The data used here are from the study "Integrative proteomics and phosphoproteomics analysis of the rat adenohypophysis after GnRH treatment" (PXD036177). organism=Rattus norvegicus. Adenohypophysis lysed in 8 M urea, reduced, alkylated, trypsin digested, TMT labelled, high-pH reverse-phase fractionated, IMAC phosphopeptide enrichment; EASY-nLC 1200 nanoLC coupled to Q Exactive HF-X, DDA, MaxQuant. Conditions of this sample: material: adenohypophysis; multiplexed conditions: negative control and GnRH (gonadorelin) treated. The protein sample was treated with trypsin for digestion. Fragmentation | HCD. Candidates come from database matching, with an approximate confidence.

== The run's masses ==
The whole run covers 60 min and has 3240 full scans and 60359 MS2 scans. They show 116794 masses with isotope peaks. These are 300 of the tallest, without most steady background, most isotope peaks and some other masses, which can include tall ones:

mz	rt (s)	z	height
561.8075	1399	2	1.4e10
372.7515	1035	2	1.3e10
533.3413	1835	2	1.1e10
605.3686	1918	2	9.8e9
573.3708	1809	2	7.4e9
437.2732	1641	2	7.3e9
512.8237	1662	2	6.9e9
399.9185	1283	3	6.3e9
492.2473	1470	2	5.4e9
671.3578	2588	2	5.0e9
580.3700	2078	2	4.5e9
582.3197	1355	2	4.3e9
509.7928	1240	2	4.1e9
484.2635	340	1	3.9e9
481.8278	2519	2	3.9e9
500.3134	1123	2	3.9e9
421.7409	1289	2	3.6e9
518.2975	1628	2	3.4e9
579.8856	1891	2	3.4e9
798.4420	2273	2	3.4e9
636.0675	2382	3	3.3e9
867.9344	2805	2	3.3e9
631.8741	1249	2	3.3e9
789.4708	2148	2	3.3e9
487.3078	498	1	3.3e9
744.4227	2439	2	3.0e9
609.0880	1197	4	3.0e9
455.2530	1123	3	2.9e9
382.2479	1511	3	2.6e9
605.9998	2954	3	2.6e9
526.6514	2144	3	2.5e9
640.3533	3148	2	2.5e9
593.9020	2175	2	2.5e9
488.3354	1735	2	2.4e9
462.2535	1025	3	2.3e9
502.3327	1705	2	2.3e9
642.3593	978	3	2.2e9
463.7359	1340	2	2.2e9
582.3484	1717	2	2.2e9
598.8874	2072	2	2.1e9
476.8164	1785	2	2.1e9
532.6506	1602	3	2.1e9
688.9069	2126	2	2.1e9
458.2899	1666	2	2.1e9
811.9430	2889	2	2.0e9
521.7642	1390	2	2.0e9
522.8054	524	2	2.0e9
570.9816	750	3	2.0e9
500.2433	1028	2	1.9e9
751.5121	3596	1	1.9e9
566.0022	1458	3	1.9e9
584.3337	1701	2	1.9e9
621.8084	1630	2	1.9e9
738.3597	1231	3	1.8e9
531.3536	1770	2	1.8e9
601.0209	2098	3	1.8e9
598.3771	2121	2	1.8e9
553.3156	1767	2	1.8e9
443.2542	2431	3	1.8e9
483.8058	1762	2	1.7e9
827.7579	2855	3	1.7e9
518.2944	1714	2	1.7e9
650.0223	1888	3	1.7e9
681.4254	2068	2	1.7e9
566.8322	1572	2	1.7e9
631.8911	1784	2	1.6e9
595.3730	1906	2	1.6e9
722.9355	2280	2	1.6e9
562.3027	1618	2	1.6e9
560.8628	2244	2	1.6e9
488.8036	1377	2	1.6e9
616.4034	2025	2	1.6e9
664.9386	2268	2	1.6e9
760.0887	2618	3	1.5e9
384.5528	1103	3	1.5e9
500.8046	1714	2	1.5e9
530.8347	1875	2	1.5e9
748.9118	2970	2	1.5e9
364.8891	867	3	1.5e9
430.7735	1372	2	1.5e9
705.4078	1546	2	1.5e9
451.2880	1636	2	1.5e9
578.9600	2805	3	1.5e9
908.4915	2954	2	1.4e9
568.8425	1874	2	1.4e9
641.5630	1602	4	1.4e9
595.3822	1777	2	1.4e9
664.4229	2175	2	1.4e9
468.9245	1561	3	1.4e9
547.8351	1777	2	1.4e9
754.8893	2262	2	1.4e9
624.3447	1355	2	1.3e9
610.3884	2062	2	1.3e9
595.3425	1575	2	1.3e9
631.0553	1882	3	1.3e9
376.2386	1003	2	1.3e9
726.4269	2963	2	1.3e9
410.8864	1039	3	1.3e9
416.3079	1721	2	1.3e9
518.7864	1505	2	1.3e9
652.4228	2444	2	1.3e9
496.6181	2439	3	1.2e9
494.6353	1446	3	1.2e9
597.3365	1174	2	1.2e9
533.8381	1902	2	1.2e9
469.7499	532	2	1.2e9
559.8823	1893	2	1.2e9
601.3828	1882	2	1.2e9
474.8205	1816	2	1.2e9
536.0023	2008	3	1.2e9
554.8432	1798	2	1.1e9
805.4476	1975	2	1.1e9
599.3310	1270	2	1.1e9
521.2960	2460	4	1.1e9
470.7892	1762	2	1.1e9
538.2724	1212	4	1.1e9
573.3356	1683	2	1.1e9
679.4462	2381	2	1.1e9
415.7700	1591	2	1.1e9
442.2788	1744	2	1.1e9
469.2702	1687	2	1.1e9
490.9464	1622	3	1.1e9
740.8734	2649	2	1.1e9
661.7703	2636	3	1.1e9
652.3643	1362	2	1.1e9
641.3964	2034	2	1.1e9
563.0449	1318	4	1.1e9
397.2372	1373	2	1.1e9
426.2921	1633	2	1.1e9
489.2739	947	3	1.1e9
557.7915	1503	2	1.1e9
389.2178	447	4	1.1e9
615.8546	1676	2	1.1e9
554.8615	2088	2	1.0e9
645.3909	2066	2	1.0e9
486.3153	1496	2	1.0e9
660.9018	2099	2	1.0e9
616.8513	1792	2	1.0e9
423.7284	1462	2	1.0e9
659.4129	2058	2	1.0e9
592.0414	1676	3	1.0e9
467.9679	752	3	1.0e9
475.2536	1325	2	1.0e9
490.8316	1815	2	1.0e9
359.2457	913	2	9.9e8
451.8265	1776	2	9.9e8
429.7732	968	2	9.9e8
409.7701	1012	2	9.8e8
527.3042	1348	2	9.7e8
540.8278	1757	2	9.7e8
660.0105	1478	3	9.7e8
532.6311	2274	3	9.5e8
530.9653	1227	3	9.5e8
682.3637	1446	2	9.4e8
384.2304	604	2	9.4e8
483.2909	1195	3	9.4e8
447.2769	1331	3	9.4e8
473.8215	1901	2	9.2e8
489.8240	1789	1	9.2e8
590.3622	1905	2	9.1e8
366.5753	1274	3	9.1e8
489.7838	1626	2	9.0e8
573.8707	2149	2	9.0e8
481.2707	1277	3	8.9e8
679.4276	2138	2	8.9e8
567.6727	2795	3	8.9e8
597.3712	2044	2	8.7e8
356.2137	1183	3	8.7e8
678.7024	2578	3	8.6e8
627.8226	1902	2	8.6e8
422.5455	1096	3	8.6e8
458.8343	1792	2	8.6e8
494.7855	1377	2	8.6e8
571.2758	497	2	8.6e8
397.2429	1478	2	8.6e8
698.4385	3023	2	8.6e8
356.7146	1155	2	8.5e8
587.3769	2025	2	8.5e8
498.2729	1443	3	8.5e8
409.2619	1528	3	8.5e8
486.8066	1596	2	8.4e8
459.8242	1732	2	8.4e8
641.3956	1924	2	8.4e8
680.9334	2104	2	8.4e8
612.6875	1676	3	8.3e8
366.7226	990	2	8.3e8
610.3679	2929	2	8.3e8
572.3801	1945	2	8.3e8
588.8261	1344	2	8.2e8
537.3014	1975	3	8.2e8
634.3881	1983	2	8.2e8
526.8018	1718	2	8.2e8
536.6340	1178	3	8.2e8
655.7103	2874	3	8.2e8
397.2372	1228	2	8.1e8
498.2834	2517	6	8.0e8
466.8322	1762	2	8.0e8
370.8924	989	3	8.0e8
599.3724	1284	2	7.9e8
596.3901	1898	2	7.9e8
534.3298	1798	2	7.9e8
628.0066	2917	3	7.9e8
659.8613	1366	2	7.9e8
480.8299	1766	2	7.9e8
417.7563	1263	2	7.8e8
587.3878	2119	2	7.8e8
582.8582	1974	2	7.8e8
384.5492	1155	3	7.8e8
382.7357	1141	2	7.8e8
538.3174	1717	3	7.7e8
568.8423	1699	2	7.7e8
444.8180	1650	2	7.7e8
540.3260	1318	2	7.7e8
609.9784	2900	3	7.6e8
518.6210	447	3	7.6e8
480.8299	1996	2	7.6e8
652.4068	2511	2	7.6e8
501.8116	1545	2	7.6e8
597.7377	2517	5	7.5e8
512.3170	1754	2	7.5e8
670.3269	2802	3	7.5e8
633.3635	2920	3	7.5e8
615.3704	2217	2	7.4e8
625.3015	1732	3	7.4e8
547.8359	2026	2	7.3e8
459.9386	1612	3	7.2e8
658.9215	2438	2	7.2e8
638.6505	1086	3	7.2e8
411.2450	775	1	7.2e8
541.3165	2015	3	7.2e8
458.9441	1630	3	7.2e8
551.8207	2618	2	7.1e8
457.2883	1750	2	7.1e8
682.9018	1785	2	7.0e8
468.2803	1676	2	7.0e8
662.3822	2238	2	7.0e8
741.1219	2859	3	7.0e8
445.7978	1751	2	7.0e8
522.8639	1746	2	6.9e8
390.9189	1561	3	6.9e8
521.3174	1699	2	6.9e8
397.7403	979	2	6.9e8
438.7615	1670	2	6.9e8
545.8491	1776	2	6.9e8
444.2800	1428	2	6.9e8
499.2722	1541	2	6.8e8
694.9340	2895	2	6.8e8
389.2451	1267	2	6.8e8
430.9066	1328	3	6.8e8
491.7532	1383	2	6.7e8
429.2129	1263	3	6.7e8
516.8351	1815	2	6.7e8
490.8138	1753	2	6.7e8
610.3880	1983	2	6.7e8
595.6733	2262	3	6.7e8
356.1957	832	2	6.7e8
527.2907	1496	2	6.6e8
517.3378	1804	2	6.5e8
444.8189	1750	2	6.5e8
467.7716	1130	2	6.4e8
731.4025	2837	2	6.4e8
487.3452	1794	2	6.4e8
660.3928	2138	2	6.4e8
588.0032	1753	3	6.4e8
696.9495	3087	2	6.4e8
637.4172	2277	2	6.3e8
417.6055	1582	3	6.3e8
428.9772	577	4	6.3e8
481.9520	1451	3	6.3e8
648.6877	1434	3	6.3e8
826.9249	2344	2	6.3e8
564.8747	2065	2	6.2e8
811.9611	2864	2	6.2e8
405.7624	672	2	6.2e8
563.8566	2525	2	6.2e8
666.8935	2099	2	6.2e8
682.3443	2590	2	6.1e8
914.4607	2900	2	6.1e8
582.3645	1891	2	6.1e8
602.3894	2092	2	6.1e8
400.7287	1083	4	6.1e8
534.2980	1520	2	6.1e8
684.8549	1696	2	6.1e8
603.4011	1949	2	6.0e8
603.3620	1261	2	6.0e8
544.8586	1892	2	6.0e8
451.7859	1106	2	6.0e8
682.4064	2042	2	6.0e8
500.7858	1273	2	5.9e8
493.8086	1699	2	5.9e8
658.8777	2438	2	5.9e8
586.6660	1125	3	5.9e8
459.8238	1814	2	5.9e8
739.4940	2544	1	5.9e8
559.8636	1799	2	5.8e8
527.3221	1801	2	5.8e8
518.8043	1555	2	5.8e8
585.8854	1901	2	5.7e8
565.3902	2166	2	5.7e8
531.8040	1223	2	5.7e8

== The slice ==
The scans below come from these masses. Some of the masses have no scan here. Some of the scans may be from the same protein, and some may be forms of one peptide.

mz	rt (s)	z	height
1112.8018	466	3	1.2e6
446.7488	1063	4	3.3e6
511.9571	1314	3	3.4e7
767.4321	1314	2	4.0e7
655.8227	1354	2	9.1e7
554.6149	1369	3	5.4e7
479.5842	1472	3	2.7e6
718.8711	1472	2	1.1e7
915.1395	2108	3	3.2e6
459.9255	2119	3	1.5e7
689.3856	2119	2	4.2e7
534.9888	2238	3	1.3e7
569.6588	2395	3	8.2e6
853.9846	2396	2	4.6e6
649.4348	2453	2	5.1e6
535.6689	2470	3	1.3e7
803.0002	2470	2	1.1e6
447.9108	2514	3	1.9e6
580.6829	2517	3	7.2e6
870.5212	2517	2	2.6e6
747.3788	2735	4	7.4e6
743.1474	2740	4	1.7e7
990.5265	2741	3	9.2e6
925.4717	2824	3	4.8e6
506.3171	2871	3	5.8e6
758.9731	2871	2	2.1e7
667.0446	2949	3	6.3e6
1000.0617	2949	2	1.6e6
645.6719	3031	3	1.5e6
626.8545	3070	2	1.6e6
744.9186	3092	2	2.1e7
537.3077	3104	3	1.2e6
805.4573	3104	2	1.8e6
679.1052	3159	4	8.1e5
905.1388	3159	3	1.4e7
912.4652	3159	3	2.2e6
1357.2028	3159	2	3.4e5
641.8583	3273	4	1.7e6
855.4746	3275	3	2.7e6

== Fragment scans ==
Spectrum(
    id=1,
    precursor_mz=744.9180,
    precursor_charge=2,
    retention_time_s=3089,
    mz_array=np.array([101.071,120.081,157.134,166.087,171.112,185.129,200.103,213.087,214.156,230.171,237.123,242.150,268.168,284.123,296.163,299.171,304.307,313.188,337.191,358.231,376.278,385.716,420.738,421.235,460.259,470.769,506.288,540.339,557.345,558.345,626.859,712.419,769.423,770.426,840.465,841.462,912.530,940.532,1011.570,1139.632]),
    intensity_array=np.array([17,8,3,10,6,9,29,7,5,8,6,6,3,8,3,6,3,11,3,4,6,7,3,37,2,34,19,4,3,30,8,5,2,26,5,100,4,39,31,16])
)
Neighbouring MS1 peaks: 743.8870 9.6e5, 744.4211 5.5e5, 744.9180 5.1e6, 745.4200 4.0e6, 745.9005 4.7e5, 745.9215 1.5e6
Assignment: (tmt)-QLSPDAVAQLAF
Match confidence: 99%
Source protein: Carnitine O-palmitoyltransferase 2, mitochondrial (Cpt2, P18886)
Identified fragments: imm. Q (101.071) | imm. F (120.081) | int LA-CO (157.134) | y1 (166.087) | int AV (171.112) | int LA (185.129) | int AQ (200.103) | int PD (213.087) | int QL-CO (214.156) | tag ion (230.171) | y2 (237.123) | int QL (242.150) | int PDA (284.123) | int VAQ (299.171) | int AQL (313.188) | b1 (358.231) | y4-H2O (460.259) | b3-H2O (540.339) | b3 (558.345) | b5 (770.426) | b6 (841.462) | b7 (940.532) | b8 (1011.570) | b9 (1139.632)

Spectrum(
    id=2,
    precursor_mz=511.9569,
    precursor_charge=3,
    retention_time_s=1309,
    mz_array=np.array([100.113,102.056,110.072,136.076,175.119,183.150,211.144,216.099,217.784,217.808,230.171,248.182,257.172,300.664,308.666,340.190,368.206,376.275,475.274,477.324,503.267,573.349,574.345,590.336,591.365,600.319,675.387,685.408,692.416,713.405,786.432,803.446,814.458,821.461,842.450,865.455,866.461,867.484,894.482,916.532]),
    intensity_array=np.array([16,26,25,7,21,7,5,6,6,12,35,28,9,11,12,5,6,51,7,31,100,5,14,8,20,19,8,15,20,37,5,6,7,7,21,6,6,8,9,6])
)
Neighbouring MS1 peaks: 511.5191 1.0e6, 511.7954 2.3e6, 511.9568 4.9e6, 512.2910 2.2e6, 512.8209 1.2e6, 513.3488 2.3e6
Assignment: (tmt)-SGEPLETNTK(tmt)
Match confidence: 99%
Source protein: Igh-6 protein (Igh-6, Q569B3)
Identified fragments: imm. E (102.056) | int PL-CO (183.150) | int PL (211.144) | int TN (216.099) | tag ion (230.171) | int EPL (340.190) | y1 (376.275) | a3 (475.274) | y2 (477.324) | b3 (503.267) | y3-NH3 (574.345) | y3 (591.365) | b4 (600.319) | y4-NH3 (675.387) | a5 (685.408) | y4 (692.416) | b5 (713.405) | y5-H2O (803.446) | a6 (814.458) | y5 (821.461) | b6 (842.450) | y6-H2O (916.532)

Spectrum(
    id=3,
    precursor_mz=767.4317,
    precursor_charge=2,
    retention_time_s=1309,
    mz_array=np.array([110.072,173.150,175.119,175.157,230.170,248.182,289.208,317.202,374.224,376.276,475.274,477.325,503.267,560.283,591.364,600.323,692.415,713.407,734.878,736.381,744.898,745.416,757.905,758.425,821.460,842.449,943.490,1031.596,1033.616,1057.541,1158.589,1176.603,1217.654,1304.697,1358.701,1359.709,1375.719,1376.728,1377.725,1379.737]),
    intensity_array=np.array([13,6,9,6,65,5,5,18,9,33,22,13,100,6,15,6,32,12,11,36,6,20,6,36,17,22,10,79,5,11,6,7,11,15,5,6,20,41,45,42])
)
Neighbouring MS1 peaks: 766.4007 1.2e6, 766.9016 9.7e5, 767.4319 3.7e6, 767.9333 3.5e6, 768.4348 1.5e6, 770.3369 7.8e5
Same neutral mass as scan 2, in a different charge state and at about the same time. The peaks in common include scan 2's b4, b5, b6, y1, y2, y3, y4 and y5.
Assignment: (tmt)-SGEPLETNTK(tmt)
Match confidence: 99%
Source protein: Igh-6 protein (Igh-6, Q569B3)
Identified fragments: tag ion (230.170) | a1 (289.208) | b1 (317.202) | b2 (374.224) | y1 (376.276) | a3 (475.274) | y2 (477.325) | b3 (503.267) | y3 (591.364) | b4 (600.323) | y4 (692.415) | b5 (713.407) | p-H2O++ (758.425) | y5 (821.460) | b6 (842.449) | b7 (943.490) | y7 (1031.596) | b8 (1057.541) | b9 (1158.589) | y9 (1217.654)

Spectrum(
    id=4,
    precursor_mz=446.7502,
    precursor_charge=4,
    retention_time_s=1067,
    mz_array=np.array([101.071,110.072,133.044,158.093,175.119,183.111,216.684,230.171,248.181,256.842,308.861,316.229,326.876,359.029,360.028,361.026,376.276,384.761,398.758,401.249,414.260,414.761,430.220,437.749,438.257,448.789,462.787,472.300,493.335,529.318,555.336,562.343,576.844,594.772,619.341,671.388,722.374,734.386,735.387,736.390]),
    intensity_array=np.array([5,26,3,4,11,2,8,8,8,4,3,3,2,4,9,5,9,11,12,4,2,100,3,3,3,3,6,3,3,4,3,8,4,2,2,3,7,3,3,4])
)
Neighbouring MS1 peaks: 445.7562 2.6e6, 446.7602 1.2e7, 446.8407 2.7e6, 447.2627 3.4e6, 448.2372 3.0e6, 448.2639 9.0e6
Assignment: (tmt)-GLEHQDLDK(tmt)DR
Match confidence: 30%
Source protein: Centrosomal protein of 97 kDa (Cep97, D4AC95), if the peptide is right
Identified fragments: imm. Q (101.071) | imm. H (110.072) | y1-NH3 (158.093) | y1 (175.119) | tag ion (230.171) | y5++ (438.257) | b3 (529.318)

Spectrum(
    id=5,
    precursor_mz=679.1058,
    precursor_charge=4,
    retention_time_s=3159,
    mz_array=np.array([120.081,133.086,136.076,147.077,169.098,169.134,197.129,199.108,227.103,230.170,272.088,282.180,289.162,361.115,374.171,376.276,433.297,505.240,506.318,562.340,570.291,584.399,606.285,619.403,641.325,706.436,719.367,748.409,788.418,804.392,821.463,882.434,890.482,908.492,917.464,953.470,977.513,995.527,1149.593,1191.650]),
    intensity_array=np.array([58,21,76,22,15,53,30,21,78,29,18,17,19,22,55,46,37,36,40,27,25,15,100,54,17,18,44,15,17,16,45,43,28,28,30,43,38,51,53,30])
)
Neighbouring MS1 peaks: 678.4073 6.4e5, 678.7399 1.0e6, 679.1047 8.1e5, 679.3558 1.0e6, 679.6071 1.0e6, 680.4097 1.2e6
Assignment: (tmt)-YILSDSSPVPEFPVAYLTSENR
Match confidence: 99%
Source protein: Carnitine O-palmitoyltransferase 2, mitochondrial (Cpt2, P18886)
Identified fragments: imm. F (120.081) | imm. Y (136.076) | int PV-CO (169.134) | int PV (197.129) | int PE-CO (199.108) | int PE (227.103) | tag ion (230.170) | y2 (289.162) | int PEF (374.171) | y4 (505.240) | b2 (506.318) | int PVPEF (570.291) | y5 (606.285) | b3 (619.403) | b4 (706.436) | y6 (719.367) | b5 (821.463) | y7 (882.434) | b6-H2O (890.482) | b6 (908.492) | y8 (953.470) | b7-H2O (977.513) | b7 (995.527) | y10 (1149.593) | b9 (1191.650)

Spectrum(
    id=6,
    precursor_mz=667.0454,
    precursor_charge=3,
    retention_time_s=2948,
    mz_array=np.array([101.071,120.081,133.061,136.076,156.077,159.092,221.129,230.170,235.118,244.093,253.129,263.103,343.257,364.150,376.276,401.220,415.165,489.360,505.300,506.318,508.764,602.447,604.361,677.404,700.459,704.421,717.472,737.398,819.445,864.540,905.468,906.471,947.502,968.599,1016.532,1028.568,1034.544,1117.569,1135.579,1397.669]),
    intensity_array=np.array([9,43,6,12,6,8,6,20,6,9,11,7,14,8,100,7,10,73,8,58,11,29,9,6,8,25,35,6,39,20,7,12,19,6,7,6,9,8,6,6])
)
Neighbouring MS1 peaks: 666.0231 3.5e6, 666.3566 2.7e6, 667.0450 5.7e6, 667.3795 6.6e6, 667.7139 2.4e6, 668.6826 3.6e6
Assignment: (tmt)-LYPTDQSTFDLLK(tmt)
Match confidence: 99%
Source protein: Glucocorticoid receptor (Nr3c1, P06536)
Identified fragments: imm. Q (101.071) | imm. F (120.081) | imm. Y (136.076) | tag ion (230.170) | int DQ (244.093) | int FD (263.103) | b1 (343.257) | int TFD (364.150) | y1 (376.276) | y2 (489.360) | b2 (506.318) | y3 (602.447) | b4 (704.421) | y4 (717.472) | b5 (819.445) | y5 (864.540) | b6 (947.502) | b7-H2O (1016.532) | b7 (1034.544) | b8-H2O (1117.569) | b8 (1135.579) | b10 (1397.669)

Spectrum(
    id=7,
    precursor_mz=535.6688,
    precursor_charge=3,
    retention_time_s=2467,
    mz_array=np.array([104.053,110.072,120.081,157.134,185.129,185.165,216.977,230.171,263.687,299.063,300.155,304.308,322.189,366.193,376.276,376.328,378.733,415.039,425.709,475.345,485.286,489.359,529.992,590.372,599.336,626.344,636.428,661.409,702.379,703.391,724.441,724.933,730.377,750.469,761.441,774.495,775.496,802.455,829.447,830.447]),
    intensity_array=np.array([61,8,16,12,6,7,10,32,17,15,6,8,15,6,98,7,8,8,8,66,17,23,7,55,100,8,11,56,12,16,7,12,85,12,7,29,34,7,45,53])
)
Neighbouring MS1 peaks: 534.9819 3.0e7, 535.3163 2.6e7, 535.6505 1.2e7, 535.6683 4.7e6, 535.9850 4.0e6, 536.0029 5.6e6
Assignment: (tmt)-RQELVNFLK(tmt)
Match confidence: 99%
Source protein: SMEK homolog 1 (Ppp4r3a, A0A8I6AS21)
Identified fragments: imm. F (120.081) | tag ion (230.171) | b3++ (322.189) | y1 (376.276) | b4++ (378.733) | b6++ (485.286) | y2 (489.359) | p-NH3+++ (529.992) | b3-NH3 (626.344) | y3 (636.428) | y4 (750.469)

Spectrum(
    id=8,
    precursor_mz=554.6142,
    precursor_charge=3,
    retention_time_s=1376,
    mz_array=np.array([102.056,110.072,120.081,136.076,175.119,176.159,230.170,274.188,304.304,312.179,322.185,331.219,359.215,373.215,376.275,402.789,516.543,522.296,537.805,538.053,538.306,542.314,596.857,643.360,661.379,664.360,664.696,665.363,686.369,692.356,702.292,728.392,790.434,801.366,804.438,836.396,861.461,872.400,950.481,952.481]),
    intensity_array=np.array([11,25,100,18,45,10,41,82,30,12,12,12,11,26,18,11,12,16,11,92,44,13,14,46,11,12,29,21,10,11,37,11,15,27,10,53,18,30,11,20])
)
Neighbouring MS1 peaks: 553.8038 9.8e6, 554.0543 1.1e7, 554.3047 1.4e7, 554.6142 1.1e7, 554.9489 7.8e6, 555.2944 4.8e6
Assignment: (tmt)-TPNTFAVC(cam)TEHR
Match confidence: 99%
Source protein: Kinesin-like protein KIF1A (Kif1a, F1M4A4)
Identified fragments: imm. E (102.056) | imm. H (110.072) | imm. F (120.081) | y1 (175.119) | tag ion (230.170) | y2 (312.179) | b1 (331.219) | b3 (542.314) | b4 (643.360) | y5 (702.292) | b5 (790.434) | y6 (801.366) | b6 (861.461) | y7 (872.400)

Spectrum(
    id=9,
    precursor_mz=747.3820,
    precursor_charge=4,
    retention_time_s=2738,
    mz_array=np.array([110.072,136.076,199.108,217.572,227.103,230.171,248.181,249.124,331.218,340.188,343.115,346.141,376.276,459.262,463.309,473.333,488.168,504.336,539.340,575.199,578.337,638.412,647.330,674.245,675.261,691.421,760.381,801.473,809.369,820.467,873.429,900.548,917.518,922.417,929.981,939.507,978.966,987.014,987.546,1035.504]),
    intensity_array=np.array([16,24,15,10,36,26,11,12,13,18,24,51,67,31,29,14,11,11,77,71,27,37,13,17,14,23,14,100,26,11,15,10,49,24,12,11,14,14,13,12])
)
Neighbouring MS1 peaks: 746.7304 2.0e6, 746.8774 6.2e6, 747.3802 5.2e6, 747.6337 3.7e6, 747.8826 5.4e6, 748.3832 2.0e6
Assignment: (tmt)-TPQPC(cam)SRPAS(ph)PEPELLPELDSK(tmt)
Match confidence: 70%
Lower-ranked matches: (tmt)-TPQPC(cam)S(ph)RPASPEPELLPELDSK(tmt), 15%
Localization is not certain.
Source protein: Kinesin-like protein KIF1A (Kif1a, F1M4A4)
Identified fragments for the leading candidate: tag ion (230.171) | b1 (331.218) | int PEL (340.188) | y1 (376.276) | y6++ (459.262) | y2 (463.309) | y3 (578.337) | b10-H3PO4++ (647.330) | y4 (691.421) | b12-H3PO4++ (760.381) | b12++ (809.369) | y5 (820.467) | b14-H3PO4++ (873.429) | y6 (917.518) | b14++ (922.417) | b15-H3PO4++ (929.981) | b15++ (978.966) | b16++ (1035.504)

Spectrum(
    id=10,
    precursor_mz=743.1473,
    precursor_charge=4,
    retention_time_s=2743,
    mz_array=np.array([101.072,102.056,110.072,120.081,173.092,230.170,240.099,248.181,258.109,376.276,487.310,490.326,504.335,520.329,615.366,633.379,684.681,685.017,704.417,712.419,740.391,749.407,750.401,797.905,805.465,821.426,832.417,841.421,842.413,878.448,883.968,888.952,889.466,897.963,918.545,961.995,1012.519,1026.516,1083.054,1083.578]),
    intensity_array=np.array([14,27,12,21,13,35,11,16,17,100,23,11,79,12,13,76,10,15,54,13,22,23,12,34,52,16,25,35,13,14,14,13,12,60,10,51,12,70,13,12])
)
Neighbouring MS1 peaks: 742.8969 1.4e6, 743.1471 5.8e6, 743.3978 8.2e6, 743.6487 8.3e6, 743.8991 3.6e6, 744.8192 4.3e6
Assignment: (tmt)-FLGSDEEDK(tmt)DSLQELTAEQK(tmt)
Match confidence: 99%
Source protein: Nuclear pore complex protein Nup88 (Nup88, O08658)
Identified fragments: imm. Q (101.072) | imm. E (102.056) | imm. F (120.081) | int TA (173.092) | tag ion (230.170) | int QE-H2O (240.099) | int QE (258.109) | y1 (376.276) | y2-NH3 (487.310) | b2 (490.326) | y2 (504.335) | y3-H2O (615.366) | y3 (633.379) | y4 (704.417) | b9++ (740.391) | b5 (749.407) | b10++ (797.905) | y5 (805.465) | b11-H2O++ (832.417) | b11++ (841.421) | b6 (878.448) | b12-H2O++ (888.952) | b12++ (897.963) | y6 (918.545) | b13++ (961.995) | b14++ (1026.516) | b15++ (1083.054)

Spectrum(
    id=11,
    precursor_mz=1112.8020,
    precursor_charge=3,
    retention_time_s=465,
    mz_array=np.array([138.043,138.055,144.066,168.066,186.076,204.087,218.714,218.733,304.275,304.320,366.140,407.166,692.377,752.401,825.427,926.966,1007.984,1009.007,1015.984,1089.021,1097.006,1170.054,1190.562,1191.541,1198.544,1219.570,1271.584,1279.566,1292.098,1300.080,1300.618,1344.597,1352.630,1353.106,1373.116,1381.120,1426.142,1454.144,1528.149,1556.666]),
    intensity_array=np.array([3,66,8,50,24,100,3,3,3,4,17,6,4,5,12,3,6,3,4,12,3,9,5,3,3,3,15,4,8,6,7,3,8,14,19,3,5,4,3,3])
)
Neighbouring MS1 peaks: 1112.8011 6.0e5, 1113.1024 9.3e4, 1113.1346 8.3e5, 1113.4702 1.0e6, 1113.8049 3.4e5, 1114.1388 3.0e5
Assignment: none found

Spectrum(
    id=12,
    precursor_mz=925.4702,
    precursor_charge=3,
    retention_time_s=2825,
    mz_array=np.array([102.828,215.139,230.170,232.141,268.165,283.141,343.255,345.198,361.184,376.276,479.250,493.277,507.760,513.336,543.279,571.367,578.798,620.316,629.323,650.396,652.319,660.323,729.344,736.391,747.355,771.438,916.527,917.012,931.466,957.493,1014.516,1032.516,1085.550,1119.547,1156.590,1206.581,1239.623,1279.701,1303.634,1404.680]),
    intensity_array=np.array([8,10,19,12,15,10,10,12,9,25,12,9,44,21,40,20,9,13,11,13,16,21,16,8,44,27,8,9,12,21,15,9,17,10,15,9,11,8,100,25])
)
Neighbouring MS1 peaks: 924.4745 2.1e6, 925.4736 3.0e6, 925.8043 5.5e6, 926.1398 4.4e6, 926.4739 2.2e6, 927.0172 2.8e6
Assignment: (tmt)-DPSMSPLGAATLTPSSTC(cam)PSLIEGR
Match confidence: 99%
Source protein: Kinesin-like protein KIF1A (Kif1a, F1M4A4)
Identified fragments: int TL (215.139) | tag ion (230.170) | y2 (232.141) | int PLG (268.165) | b1 (345.198) | y3 (361.184) | y9-H2O++ (507.760) | y12++ (652.319) | b4 (660.323) | b5-H2O (729.344) | b5 (747.355) | y7 (771.438) | y8 (931.466) | b7 (957.493) | b8 (1014.516) | y9 (1032.516) | b9 (1085.550) | y10 (1119.547) | b10 (1156.590) | y11 (1206.581) | b11-H2O (1239.623) | y12 (1303.634) | y13 (1404.680)

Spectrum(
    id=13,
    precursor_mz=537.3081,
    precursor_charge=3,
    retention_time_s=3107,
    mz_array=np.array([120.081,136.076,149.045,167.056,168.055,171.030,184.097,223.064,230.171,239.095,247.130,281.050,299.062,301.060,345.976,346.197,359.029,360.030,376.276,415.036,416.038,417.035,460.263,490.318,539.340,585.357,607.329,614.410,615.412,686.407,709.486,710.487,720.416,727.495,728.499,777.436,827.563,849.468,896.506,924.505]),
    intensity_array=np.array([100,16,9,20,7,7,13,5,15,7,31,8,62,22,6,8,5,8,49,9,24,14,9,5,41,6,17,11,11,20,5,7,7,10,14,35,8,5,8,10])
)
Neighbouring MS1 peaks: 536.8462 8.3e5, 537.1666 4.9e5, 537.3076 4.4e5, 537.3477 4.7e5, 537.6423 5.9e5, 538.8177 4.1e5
Assignment: (tmt)-TEFLGFFYK(tmt)
Match confidence: 99%
Source protein: SMEK homolog 1 (Ppp4r3a, A0A8I6AS21)
Identified fragments: imm. F (120.081) | imm. Y (136.076) | tag ion (230.171) | y1 (376.276) | b2 (460.263) | y2 (539.340) | b3 (607.329) | y3 (686.407) | b4 (720.416) | b5 (777.436) | a6 (896.506) | b6 (924.505)

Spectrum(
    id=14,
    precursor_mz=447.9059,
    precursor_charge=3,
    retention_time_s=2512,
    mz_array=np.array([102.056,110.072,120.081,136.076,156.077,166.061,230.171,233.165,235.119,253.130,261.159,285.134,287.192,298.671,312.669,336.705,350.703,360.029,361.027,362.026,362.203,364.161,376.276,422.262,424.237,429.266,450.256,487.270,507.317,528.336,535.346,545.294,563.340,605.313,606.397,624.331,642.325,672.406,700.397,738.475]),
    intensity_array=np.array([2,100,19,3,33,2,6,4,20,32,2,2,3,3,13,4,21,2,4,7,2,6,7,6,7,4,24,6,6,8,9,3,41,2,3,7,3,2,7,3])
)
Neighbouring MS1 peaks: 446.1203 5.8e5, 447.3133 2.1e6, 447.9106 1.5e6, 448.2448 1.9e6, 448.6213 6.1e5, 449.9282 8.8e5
Assignment: (tmt)-GYLHFLEPH
Match confidence: 90%
Source protein: Kinesin-like protein KIF1A (Kif1a, F1M4A4)
Identified fragments: imm. E (102.056) | imm. H (110.072) | imm. F (120.081) | imm. Y (136.076) | y1 (156.077) | tag ion (230.171) | int FL-CO (233.165) | y2-H2O (235.119) | y2 (253.130) | int FL (261.159) | int HF (285.134) | b1 (287.192) | b4++ (350.703) | y3-H2O (364.161) | a2 (422.262) | b5++ (424.237) | b2 (450.256) | a3 (535.346) | b3 (563.340) | y5 (642.325) | a4 (672.406) | b4 (700.397)

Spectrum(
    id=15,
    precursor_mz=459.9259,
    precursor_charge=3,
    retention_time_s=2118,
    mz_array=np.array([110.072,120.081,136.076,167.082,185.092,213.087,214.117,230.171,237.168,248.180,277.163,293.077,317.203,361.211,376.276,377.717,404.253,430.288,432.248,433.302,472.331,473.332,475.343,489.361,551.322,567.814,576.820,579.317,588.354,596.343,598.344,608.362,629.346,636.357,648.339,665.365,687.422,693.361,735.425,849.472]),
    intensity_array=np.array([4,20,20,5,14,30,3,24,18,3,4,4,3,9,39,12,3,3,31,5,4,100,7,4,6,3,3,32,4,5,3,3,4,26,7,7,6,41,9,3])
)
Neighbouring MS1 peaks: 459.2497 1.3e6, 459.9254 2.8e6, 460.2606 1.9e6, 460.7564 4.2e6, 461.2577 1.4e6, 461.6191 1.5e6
Assignment: (tmt)-MAFNPDPK(tmt)
Match confidence: 99%
Source protein: Carnitine O-palmitoyltransferase 2, mitochondrial (Cpt2, P18886)
Identified fragments: imm. F (120.081) | int PD-CO (185.092) | int PD (213.087) | tag ion (230.171) | y2++ (237.168) | b1 (361.211) | y1 (376.276) | a2 (404.253) | b2 (432.248) | y2 (473.332) | a3 (551.322) | b3 (579.317) | y3 (588.354) | a4 (665.365) | b4 (693.361)

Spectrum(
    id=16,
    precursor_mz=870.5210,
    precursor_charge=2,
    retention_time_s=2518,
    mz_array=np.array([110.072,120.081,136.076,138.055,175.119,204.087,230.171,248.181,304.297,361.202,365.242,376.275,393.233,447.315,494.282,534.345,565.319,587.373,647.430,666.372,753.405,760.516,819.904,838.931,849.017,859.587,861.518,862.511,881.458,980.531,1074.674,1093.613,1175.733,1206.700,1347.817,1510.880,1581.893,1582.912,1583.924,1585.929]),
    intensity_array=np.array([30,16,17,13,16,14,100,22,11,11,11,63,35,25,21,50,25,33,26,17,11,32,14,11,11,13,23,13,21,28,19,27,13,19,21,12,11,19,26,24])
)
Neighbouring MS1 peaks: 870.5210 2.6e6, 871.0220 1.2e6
Assignment: (tmt)-YTATSQVLLSAK(tmt)
Match confidence: 99%
Source protein: Igh-6 protein (Igh-6, Q569B3)
Identified fragments: imm. Y (136.076) | tag ion (230.171) | a1 (365.242) | y1 (376.275) | b1 (393.233) | y2 (447.315) | b2 (494.282) | y3 (534.345) | b3 (565.319) | y4 (647.430) | b4 (666.372) | b5 (753.405) | y5 (760.516) | y6 (859.587) | p-H2O++ (861.518) | b6 (881.458) | b7 (980.531) | y8 (1074.674) | b8 (1093.613) | y9 (1175.733) | b9 (1206.700) | y11 (1347.817)

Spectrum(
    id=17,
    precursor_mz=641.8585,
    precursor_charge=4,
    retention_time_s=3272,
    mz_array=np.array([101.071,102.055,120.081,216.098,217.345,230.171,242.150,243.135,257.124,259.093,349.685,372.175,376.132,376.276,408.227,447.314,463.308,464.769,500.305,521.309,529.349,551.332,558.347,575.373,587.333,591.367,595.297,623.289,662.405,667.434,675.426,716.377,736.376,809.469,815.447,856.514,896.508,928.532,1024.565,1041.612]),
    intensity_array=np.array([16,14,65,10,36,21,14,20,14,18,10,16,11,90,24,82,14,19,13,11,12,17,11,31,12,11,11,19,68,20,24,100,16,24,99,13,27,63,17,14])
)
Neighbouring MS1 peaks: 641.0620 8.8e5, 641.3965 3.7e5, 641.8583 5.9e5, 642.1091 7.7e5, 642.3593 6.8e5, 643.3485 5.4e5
Assignment: (tmt)-AQASEVLLEELQQSFSQAK(tmt)
Match confidence: 99%
Source protein: Rab GTPase-binding effector protein 1 (Rabep1, O35550)
Identified fragments: imm. Q (101.071) | imm. E (102.055) | imm. F (120.081) | int QS (216.098) | tag ion (230.171) | int LQ (242.150) | int LE (243.135) | int QQ (257.124) | int EE (259.093) | int LEE (372.175) | y1 (376.276) | y2 (447.314) | b3 (500.305) | y3-NH3 (558.347) | y3 (575.373) | b4 (587.333) | y4 (662.405) | b5 (716.377) | y5 (809.469) | b6 (815.447) | y6 (896.508) | b7 (928.532) | y7 (1024.565) | b8 (1041.612)

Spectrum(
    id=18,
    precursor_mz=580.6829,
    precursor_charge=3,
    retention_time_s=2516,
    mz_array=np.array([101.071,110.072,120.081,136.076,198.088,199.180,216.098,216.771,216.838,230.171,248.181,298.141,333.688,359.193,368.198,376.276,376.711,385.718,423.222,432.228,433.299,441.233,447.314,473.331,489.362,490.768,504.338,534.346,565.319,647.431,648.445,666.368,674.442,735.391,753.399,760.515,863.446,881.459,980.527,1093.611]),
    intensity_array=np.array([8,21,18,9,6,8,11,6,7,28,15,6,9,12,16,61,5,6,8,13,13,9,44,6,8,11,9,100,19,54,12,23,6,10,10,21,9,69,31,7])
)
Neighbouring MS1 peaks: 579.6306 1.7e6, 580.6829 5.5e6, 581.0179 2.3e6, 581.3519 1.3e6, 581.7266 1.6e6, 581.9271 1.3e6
The same neutral mass as scan 16, at another charge and at about the same time. The peaks in common include that scan's b6, b7, b8, y1, y2, y3, y4 and y5.
Assignment: (tmt)-YTATSQVLLSAK(tmt)
Match confidence: 99%
Source protein: Igh-6 protein (Igh-6, Q569B3)
Identified fragments: imm. Q (101.071) | imm. Y (136.076) | int SQ-H2O (198.088) | int SQ (216.098) | tag ion (230.171) | y1 (376.276) | y2 (447.314) | y3 (534.346) | b3 (565.319) | y4 (647.431) | b4 (666.368) | b5-H2O (735.391) | b5 (753.399) | y5 (760.515) | b6-H2O (863.446) | b6 (881.459) | b7 (980.527) | b8 (1093.611)

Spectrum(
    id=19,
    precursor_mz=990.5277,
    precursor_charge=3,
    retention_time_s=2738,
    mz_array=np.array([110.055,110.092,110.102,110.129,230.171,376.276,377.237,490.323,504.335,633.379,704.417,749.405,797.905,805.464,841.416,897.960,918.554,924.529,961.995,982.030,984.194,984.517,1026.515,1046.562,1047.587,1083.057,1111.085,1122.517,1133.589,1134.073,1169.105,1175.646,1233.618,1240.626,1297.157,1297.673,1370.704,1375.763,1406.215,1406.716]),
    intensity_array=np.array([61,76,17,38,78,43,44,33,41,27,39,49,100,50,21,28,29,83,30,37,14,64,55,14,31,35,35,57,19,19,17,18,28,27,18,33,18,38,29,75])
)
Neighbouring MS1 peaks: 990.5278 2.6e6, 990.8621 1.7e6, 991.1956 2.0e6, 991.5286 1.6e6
Same neutral mass as scan 10, at another charge and at about the same time. The peaks in common include scan 10's b14++, b15++, y1, y2, y3, y4, y5 and y6.
Assignment: (tmt)-FLGSDEEDK(tmt)DSLQELTAEQK(tmt)
Match confidence: 99%
Source protein: Nuclear pore complex protein Nup88 (Nup88, O08658)
Identified fragments: tag ion (230.171) | y1 (376.276) | b1 (377.237) | b2 (490.323) | y2 (504.335) | y3 (633.379) | y4 (704.417) | b5 (749.405) | b10++ (797.905) | y5 (805.464) | b11++ (841.416) | b12++ (897.960) | y6 (918.554) | y12++ (924.529) | b13++ (961.995) | p-H2O+++ (984.517) | b14++ (1026.515) | y14++ (1046.562) | y7 (1047.587) | b15++ (1083.057) | y15++ (1111.085) | b8 (1122.517) | b16++ (1133.589) | b17++ (1169.105) | y8 (1175.646) | b18++ (1233.618) | y18++ (1240.626) | y19++ (1297.157) | y10 (1375.763)

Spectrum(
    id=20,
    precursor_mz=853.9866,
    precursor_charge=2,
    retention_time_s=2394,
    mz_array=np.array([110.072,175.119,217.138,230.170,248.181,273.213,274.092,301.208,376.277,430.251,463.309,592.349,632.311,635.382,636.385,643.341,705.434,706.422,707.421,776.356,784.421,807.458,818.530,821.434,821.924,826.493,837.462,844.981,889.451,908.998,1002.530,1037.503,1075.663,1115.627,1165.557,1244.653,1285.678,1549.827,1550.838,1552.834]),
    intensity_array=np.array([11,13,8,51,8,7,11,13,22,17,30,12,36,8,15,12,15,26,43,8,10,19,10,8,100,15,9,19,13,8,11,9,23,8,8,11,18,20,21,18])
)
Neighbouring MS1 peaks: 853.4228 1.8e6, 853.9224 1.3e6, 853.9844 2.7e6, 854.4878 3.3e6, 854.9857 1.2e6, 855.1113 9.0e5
Assignment: (tmt)-AESDGSLLLESK(tmt)
Match confidence: 99%
Source protein: SMEK homolog 1 (Ppp4r3a, A0A8I6AS21)
Identified fragments: tag ion (230.170) | a1 (273.213) | b1 (301.208) | y1 (376.277) | b2 (430.251) | y2 (463.309) | y3 (592.349) | b4 (632.311) | y4 (705.434) | b6 (776.356) | y5 (818.530) | p-H2O++ (844.981) | b7 (889.451) | b8 (1002.530) | y8 (1075.663) | b9 (1115.627) | b10 (1244.653)

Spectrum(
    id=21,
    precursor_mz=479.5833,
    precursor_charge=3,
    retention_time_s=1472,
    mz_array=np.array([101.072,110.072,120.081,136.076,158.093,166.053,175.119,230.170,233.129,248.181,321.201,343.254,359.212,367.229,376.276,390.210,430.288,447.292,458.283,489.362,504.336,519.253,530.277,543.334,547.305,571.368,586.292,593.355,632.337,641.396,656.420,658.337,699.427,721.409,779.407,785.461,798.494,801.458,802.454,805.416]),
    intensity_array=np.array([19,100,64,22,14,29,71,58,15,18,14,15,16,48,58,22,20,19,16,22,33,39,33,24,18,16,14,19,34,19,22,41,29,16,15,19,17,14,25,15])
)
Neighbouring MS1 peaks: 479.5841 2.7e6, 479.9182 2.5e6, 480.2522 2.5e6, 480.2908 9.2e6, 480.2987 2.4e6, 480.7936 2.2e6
Assignment: (tmt)-ANDQFLESQR
Match confidence: 99%
Source protein: Rab GTPase-binding effector protein 1 (Rabep1, O35550)
Identified fragments: imm. Q (101.072) | imm. F (120.081) | y1-NH3 (158.093) | y1 (175.119) | tag ion (230.170) | y3 (390.210) | y4 (519.253) | b3 (530.277) | y5 (632.337) | b4 (658.337) | y6 (779.407)

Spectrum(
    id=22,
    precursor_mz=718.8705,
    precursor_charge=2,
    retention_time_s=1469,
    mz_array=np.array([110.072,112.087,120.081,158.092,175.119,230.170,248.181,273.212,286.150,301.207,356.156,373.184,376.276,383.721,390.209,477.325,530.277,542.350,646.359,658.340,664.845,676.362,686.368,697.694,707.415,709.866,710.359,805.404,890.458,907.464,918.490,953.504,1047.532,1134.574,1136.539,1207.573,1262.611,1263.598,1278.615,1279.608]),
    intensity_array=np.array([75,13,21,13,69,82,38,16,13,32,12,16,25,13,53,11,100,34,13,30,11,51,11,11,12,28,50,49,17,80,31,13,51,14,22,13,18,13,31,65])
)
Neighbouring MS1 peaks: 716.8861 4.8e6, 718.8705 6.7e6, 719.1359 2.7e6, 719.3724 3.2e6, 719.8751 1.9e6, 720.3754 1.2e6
The same neutral mass as scan 21, in a different charge state and at about the same time. Recurring here: scan 21's b3, b4, y1 and y3.
Assignment: (tmt)-ANDQFLESQR
Match confidence: 99%
Source protein: Rab GTPase-binding effector protein 1 (Rabep1, O35550)
Identified fragments: imm. R-NH3 (112.087) | imm. F (120.081) | y1-NH3 (158.092) | y1 (175.119) | tag ion (230.170) | a1 (273.212) | y2-NH3 (286.150) | b1 (301.207) | y3-NH3 (373.184) | y3 (390.209) | b3 (530.277) | b4 (658.340) | p-H2O++ (709.866) | p-NH3++ (710.359) | b5 (805.404) | y7 (907.464) | b6 (918.490) | b7 (1047.532) | b8 (1134.574) | y9 (1136.539) | b9 (1262.611)

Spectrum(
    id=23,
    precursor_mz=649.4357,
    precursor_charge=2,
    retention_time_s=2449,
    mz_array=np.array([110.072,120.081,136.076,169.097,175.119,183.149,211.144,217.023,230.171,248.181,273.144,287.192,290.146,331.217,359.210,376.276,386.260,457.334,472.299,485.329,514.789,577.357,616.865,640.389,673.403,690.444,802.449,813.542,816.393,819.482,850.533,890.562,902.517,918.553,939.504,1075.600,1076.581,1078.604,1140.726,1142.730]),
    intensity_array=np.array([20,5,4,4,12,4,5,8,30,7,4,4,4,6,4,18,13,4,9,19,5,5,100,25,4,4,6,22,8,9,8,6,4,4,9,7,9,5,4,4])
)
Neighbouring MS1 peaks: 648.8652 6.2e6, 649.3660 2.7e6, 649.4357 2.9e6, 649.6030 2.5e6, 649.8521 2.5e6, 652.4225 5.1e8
Assignment: (tmt)-GVVPQLVK(tmt)
Match confidence: 95%
Source protein: Importin subunit alpha (Kpna2, Q6P6T9)
Identified fragments: tag ion (230.171) | b1 (287.192) | y1 (376.276) | b2 (386.260) | a3 (457.334) | b3 (485.329) | y5 (813.542)
Another precursor seems to contribute: (tmt)-TFVLEVM(ox)GR (2+), giving y1 (175.119) | b3 (577.357) | b4 (690.444) | b5 (819.482) | b6 (918.553)

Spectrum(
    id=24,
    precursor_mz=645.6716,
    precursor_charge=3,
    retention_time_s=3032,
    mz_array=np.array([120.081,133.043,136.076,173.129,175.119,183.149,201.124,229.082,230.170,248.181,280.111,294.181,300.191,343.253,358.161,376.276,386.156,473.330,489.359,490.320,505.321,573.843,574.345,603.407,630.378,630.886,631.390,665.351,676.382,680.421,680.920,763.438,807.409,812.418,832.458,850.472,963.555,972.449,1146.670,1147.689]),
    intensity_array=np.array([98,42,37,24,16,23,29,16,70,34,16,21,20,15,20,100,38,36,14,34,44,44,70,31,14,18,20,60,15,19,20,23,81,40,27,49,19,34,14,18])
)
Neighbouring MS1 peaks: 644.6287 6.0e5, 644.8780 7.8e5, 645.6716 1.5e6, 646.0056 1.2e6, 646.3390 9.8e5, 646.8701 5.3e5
Assignment: (tmt)-LFLC(cam)SIC(cam)FC(cam)EK(tmt)
Match confidence: 99%
Source protein: E3 ubiquitin-protein ligase RNF14 (Rnf14, A6J3G1)
Identified fragments: imm. F (120.081) | imm. C(cam) (133.043) | int SI-CO (173.129) | int SI (201.124) | tag ion (230.170) | b1 (343.253) | y1 (376.276) | b2 (490.320) | y2 (505.321) | b3 (603.407) | y3 (665.351) | b4 (763.438) | y4 (812.418) | b5-H2O (832.458) | b5 (850.472) | b6 (963.555) | y5 (972.449)

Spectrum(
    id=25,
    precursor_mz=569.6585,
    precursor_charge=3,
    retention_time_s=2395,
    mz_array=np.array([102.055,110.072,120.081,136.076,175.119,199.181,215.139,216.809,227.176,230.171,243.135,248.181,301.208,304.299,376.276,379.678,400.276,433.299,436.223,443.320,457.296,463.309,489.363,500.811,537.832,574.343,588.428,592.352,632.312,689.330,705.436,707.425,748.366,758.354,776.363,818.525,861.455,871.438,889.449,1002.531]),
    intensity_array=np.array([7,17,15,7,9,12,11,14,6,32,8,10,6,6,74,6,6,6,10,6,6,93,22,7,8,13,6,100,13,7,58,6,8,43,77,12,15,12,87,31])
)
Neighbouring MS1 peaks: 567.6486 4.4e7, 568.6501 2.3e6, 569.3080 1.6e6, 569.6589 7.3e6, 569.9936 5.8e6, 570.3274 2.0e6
Same neutral mass as scan 20, at another charge and at about the same time. The peaks in common include scan 20's b6, b7, b8, y1, y2, y3, y4 and y5.
Assignment: (tmt)-AESDGSLLLESK(tmt)
Match confidence: 99%
Source protein: SMEK homolog 1 (Ppp4r3a, A0A8I6AS21)
Identified fragments: imm. E (102.055) | int LL-CO (199.181) | int LE-CO (215.139) | int LL (227.176) | tag ion (230.171) | int LE (243.135) | b1 (301.208) | y1 (376.276) | y6-H2O++ (457.296) | y2 (463.309) | y3-H2O (574.343) | y3 (592.352) | b4 (632.312) | b5 (689.330) | y4 (705.436) | a6 (748.366) | b6-H2O (758.354) | b6 (776.363) | y5 (818.525) | a7 (861.455) | b7-H2O (871.438) | b7 (889.449) | b8 (1002.531)

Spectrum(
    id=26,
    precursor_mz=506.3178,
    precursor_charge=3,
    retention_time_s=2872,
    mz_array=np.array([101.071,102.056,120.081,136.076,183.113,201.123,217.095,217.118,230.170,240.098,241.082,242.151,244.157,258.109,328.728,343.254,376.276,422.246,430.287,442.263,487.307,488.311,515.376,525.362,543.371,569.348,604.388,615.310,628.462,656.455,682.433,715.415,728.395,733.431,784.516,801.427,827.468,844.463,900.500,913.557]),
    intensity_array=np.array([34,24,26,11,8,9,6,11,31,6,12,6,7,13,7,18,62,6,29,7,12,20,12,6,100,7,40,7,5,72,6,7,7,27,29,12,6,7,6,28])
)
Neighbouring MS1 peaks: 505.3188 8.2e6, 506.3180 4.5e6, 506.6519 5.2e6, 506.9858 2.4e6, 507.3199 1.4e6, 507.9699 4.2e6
Assignment: (tmt)-LSLLQEVEK(tmt)
Match confidence: 99%
Source protein: Kinesin-like protein KIF1A (Kif1a, F1M4A4)
Identified fragments: imm. Q (101.071) | imm. E (102.056) | int SL-H2O (183.113) | int SL (201.123) | tag ion (230.170) | int QE-H2O (240.098) | int LQ (242.151) | y2-H2O++ (244.157) | int QE (258.109) | b1 (343.254) | y1 (376.276) | y5-H2O++ (422.246) | b2 (430.287) | int SLLQ (442.263) | y2-H2O (487.307) | a3 (515.376) | b3-H2O (525.362) | b3 (543.371) | y3 (604.388) | a4 (628.462) | b4 (656.455) | y4-H2O (715.415) | y4 (733.431) | b5 (784.516) | y5-NH3 (844.463) | b6 (913.557)

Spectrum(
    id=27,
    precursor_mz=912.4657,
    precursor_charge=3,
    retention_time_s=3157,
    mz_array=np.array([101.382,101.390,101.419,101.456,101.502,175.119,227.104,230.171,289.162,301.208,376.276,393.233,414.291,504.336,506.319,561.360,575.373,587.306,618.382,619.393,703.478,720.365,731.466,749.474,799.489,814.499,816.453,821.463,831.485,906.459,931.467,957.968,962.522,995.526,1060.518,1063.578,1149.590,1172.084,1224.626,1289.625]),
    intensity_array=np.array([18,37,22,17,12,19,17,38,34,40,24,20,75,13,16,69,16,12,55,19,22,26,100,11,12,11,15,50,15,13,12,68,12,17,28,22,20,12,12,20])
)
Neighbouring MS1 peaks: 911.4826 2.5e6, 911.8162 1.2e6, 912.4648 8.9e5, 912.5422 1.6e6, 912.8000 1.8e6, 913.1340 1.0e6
Assignment: (tmt)-YILSDSSPVPEFPVAYLTSENR with a sodium ion in place of a proton (+21.982 Da); the site is not settled
Match confidence: 40%
Source protein: Carnitine O-palmitoyltransferase 2, mitochondrial (Cpt2, P18886), if the peptide is right
Identified fragments: y1 (175.119) | tag ion (230.171) | y2 (289.162) | b1 (393.233) | b2 (506.319) | b3 (619.393) | b5 (821.463) | p-H2O+++ (906.459) | y17++ (957.968) | b7 (995.526) | y10 (1149.590) | y21++ (1172.084)

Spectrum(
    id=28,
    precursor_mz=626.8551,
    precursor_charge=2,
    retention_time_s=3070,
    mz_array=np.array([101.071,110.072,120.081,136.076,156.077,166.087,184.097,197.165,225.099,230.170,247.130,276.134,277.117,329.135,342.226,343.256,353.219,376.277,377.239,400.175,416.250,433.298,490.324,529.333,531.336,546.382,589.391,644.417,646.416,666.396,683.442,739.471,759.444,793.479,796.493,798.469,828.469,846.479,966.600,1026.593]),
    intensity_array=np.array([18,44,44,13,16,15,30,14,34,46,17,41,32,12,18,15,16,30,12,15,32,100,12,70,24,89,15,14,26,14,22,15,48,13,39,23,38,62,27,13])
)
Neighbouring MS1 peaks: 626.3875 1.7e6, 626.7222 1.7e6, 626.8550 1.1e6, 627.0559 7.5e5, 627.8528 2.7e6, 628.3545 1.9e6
Assignment: (tmt)-TLSIDSIQF
Match confidence: 99%
Source protein: Carnitine O-palmitoyltransferase 2, mitochondrial (Cpt2, P18886)
Identified fragments: imm. Q (101.071) | imm. F (120.081) | y1 (166.087) | tag ion (230.170) | y2-H2O (276.134) | y2-NH3 (277.117) | b3 (531.336) | b4 (644.417) | b5 (759.444) | b6-H2O (828.469) | b6 (846.479)

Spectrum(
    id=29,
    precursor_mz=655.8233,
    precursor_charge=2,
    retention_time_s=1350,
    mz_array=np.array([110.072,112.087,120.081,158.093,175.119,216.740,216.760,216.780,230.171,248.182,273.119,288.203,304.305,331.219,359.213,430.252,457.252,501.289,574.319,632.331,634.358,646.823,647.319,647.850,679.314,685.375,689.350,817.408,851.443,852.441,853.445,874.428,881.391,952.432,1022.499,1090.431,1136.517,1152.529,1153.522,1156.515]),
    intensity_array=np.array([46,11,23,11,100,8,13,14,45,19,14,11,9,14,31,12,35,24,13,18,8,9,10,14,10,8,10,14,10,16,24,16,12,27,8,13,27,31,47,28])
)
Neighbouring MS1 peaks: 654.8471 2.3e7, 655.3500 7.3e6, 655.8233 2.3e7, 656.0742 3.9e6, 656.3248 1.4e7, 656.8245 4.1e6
Assignment: (tmt)-EAAMGQGFDR
Match confidence: 99%
Source protein: Carnitine O-palmitoyltransferase 2, mitochondrial (Cpt2, P18886)
Identified fragments: imm. R-NH3 (112.087) | imm. F (120.081) | y1-NH3 (158.093) | y1 (175.119) | tag ion (230.171) | y2-NH3 (273.119) | a1 (331.219) | b1 (359.213) | b2 (430.252) | b3 (501.289) | b4 (632.331) | p-H2O++ (646.823) | p-NH3++ (647.319) | y6 (679.314) | b5 (689.350) | b6 (817.408) | b7 (874.428) | y8 (881.391) | y9 (952.432) | b9 (1136.517)

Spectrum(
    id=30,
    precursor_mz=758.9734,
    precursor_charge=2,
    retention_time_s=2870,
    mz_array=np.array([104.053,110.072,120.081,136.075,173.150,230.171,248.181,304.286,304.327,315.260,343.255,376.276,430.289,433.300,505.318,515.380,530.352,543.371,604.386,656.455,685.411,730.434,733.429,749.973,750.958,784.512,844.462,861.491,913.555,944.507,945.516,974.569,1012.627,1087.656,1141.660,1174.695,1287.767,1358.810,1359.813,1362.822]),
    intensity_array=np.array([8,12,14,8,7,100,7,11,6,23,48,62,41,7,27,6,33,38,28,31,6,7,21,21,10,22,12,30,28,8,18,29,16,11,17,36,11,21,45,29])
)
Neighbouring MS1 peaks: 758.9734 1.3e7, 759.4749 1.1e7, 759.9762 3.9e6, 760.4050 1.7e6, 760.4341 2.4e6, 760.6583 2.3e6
The same neutral mass as scan 26, at another charge and at about the same time. Shared peaks include scan 26's b2, b3, b4, b5, b6, y1, y3 and y4.
Assignment: (tmt)-LSLLQEVEK(tmt)
Match confidence: 99%
Source protein: Kinesin-like protein KIF1A (Kif1a, F1M4A4)
Identified fragments: tag ion (230.171) | a1 (315.260) | b1 (343.255) | y1 (376.276) | b2 (430.289) | y2 (505.318) | a3 (515.380) | b3 (543.371) | y3 (604.386) | b4 (656.455) | y4 (733.429) | p-H2O++ (749.973) | b5 (784.512) | y5-NH3 (844.462) | y5 (861.491) | b6 (913.555) | y6 (974.569) | b7 (1012.627) | y7 (1087.656) | b8 (1141.660) | y8 (1174.695)

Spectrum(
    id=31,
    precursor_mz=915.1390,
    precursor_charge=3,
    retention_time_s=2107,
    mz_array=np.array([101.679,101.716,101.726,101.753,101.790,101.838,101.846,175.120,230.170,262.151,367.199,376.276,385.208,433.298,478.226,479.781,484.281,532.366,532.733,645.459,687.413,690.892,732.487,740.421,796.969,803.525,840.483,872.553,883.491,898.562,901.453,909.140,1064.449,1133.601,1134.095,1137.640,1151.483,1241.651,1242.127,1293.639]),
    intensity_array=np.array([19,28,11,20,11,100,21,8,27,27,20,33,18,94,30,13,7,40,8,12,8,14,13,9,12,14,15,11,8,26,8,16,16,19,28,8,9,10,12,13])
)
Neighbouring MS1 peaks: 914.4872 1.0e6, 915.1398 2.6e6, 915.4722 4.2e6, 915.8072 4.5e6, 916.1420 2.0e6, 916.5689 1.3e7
Assignment: (tmt)-LETTQRPVPEVLSPASSEDSESR
Match confidence: 90%
Source protein: Kinesin-like protein KIF1A (Kif1a, F1M4A4)
Identified fragments: y1 (175.120) | tag ion (230.170) | y2 (262.151) | y4 (478.226) | b6++ (479.781) | y10++ (532.733) | b10++ (690.892) | b11++ (740.421) | b12++ (796.969) | b13++ (840.483) | p-H2O+++ (909.140) | y10 (1064.449) | b19++ (1133.601) | b19++ iso1 (1134.095) | b8-NH3 (1137.640) | y11 (1151.483) | b21++ (1241.651)

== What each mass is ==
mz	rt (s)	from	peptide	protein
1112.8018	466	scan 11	unlabelled	-
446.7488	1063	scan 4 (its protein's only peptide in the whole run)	(tmt)-GLEHQDLDK(tmt)DR (only a guess)	Cep97, if the peptide is right (rests on one peptide)
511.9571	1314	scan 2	(tmt)-SGEPLETNTK(tmt)	Igh-6
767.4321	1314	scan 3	(tmt)-SGEPLETNTK(tmt)	Igh-6
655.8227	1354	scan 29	(tmt)-EAAMGQGFDR	Cpt2
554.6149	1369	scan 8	(tmt)-TPNTFAVC(cam)TEHR	Kif1a
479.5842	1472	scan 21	(tmt)-ANDQFLESQR	Rabep1
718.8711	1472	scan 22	(tmt)-ANDQFLESQR	Rabep1
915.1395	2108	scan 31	(tmt)-LETTQRPVPEVLSPASSEDSESR	Kif1a
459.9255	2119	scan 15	(tmt)-MAFNPDPK(tmt)	Cpt2
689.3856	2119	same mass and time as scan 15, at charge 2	(tmt)-MAFNPDPK(tmt)	Cpt2
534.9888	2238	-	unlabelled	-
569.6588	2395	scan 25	(tmt)-AESDGSLLLESK(tmt)	Ppp4r3a
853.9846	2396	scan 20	(tmt)-AESDGSLLLESK(tmt)	Ppp4r3a
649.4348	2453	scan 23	(tmt)-GVVPQLVK(tmt)	Kpna2
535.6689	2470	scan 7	(tmt)-RQELVNFLK(tmt)	Ppp4r3a
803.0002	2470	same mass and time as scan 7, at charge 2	(tmt)-RQELVNFLK(tmt)	Ppp4r3a
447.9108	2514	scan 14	(tmt)-GYLHFLEPH	Kif1a
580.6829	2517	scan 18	(tmt)-YTATSQVLLSAK(tmt)	Igh-6
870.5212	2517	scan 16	(tmt)-YTATSQVLLSAK(tmt)	Igh-6
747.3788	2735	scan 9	(tmt)-TPQPC(cam)SRPAS(ph)PEPELLPELDSK(tmt) (site uncertain)	Kif1a
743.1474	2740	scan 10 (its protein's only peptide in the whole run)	(tmt)-FLGSDEEDK(tmt)DSLQELTAEQK(tmt)	Nup88 (rests on one peptide)
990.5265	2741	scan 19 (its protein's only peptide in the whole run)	(tmt)-FLGSDEEDK(tmt)DSLQELTAEQK(tmt)	Nup88 (rests on one peptide)
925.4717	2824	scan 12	(tmt)-DPSMSPLGAATLTPSSTC(cam)PSLIEGR	Kif1a
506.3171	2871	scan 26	(tmt)-LSLLQEVEK(tmt)	Kif1a
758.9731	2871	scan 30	(tmt)-LSLLQEVEK(tmt)	Kif1a
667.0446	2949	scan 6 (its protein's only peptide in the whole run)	(tmt)-LYPTDQSTFDLLK(tmt)	Nr3c1 (rests on one peptide)
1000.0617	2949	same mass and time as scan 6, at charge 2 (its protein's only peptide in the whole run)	(tmt)-LYPTDQSTFDLLK(tmt)	Nr3c1 (rests on one peptide)
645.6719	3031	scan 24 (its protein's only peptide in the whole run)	(tmt)-LFLC(cam)SIC(cam)FC(cam)EK(tmt)	Rnf14 (rests on one peptide)
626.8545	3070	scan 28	(tmt)-TLSIDSIQF	Cpt2
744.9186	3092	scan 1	(tmt)-QLSPDAVAQLAF	Cpt2
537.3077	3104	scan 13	(tmt)-TEFLGFFYK(tmt)	Ppp4r3a
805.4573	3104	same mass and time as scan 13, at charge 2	(tmt)-TEFLGFFYK(tmt)	Ppp4r3a
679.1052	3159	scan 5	(tmt)-YILSDSSPVPEFPVAYLTSENR	Cpt2
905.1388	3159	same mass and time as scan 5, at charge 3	(tmt)-YILSDSSPVPEFPVAYLTSENR	Cpt2
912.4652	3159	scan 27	(tmt)-YILSDSSPVPEFPVAYLTSENR and a sodium ion in place of a proton (+21.982 Da), position not fixed by the fragments (only a guess)	Cpt2, if the peptide is right
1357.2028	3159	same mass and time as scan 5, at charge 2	(tmt)-YILSDSSPVPEFPVAYLTSENR	Cpt2
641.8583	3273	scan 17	(tmt)-AQASEVLLEELQQSFSQAK(tmt)	Rabep1
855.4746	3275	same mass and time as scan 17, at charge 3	(tmt)-AQASEVLLEELQQSFSQAK(tmt)	Rabep1

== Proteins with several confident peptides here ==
- Scans 1, 5, 15, 28 and 29: 5 peptides of Carnitine O-palmitoyltransferase 2, mitochondrial (Cpt2, P18886). These scans cover residues 135-142, 275-296, 440-448, 460-471 and 545-554 of its 658 residues. Scan 27 may belong here too.
- Scans 2, 3, 16 and 18: 2 peptides of Igh-6 protein (Igh-6, Q569B3). These scans cover residues 207-218 and 406-415 of its 617 residues.
- Scans 7, 13, 20 and 25: 3 peptides of SMEK homolog 1 (Ppp4r3a, A0A8I6AS21). These scans cover residues 44-55, 328-336 and 471-479 of its 833 residues.
- Scans 8, 9, 12, 14, 26, 30 and 31: 6 peptides of Kinesin-like protein KIF1A (Kif1a, F1M4A4). These scans cover residues 1399-1407, 1418-1440, 1508-1532, 1540-1561, 1597-1605 and 1655-1666 of its 1707 residues.
- Scans 17, 21 and 22: 2 peptides of Rab GTPase-binding effector protein 1 (Rabep1, O35550). These scans cover residues 283-292 and 603-621 of its 862 residues.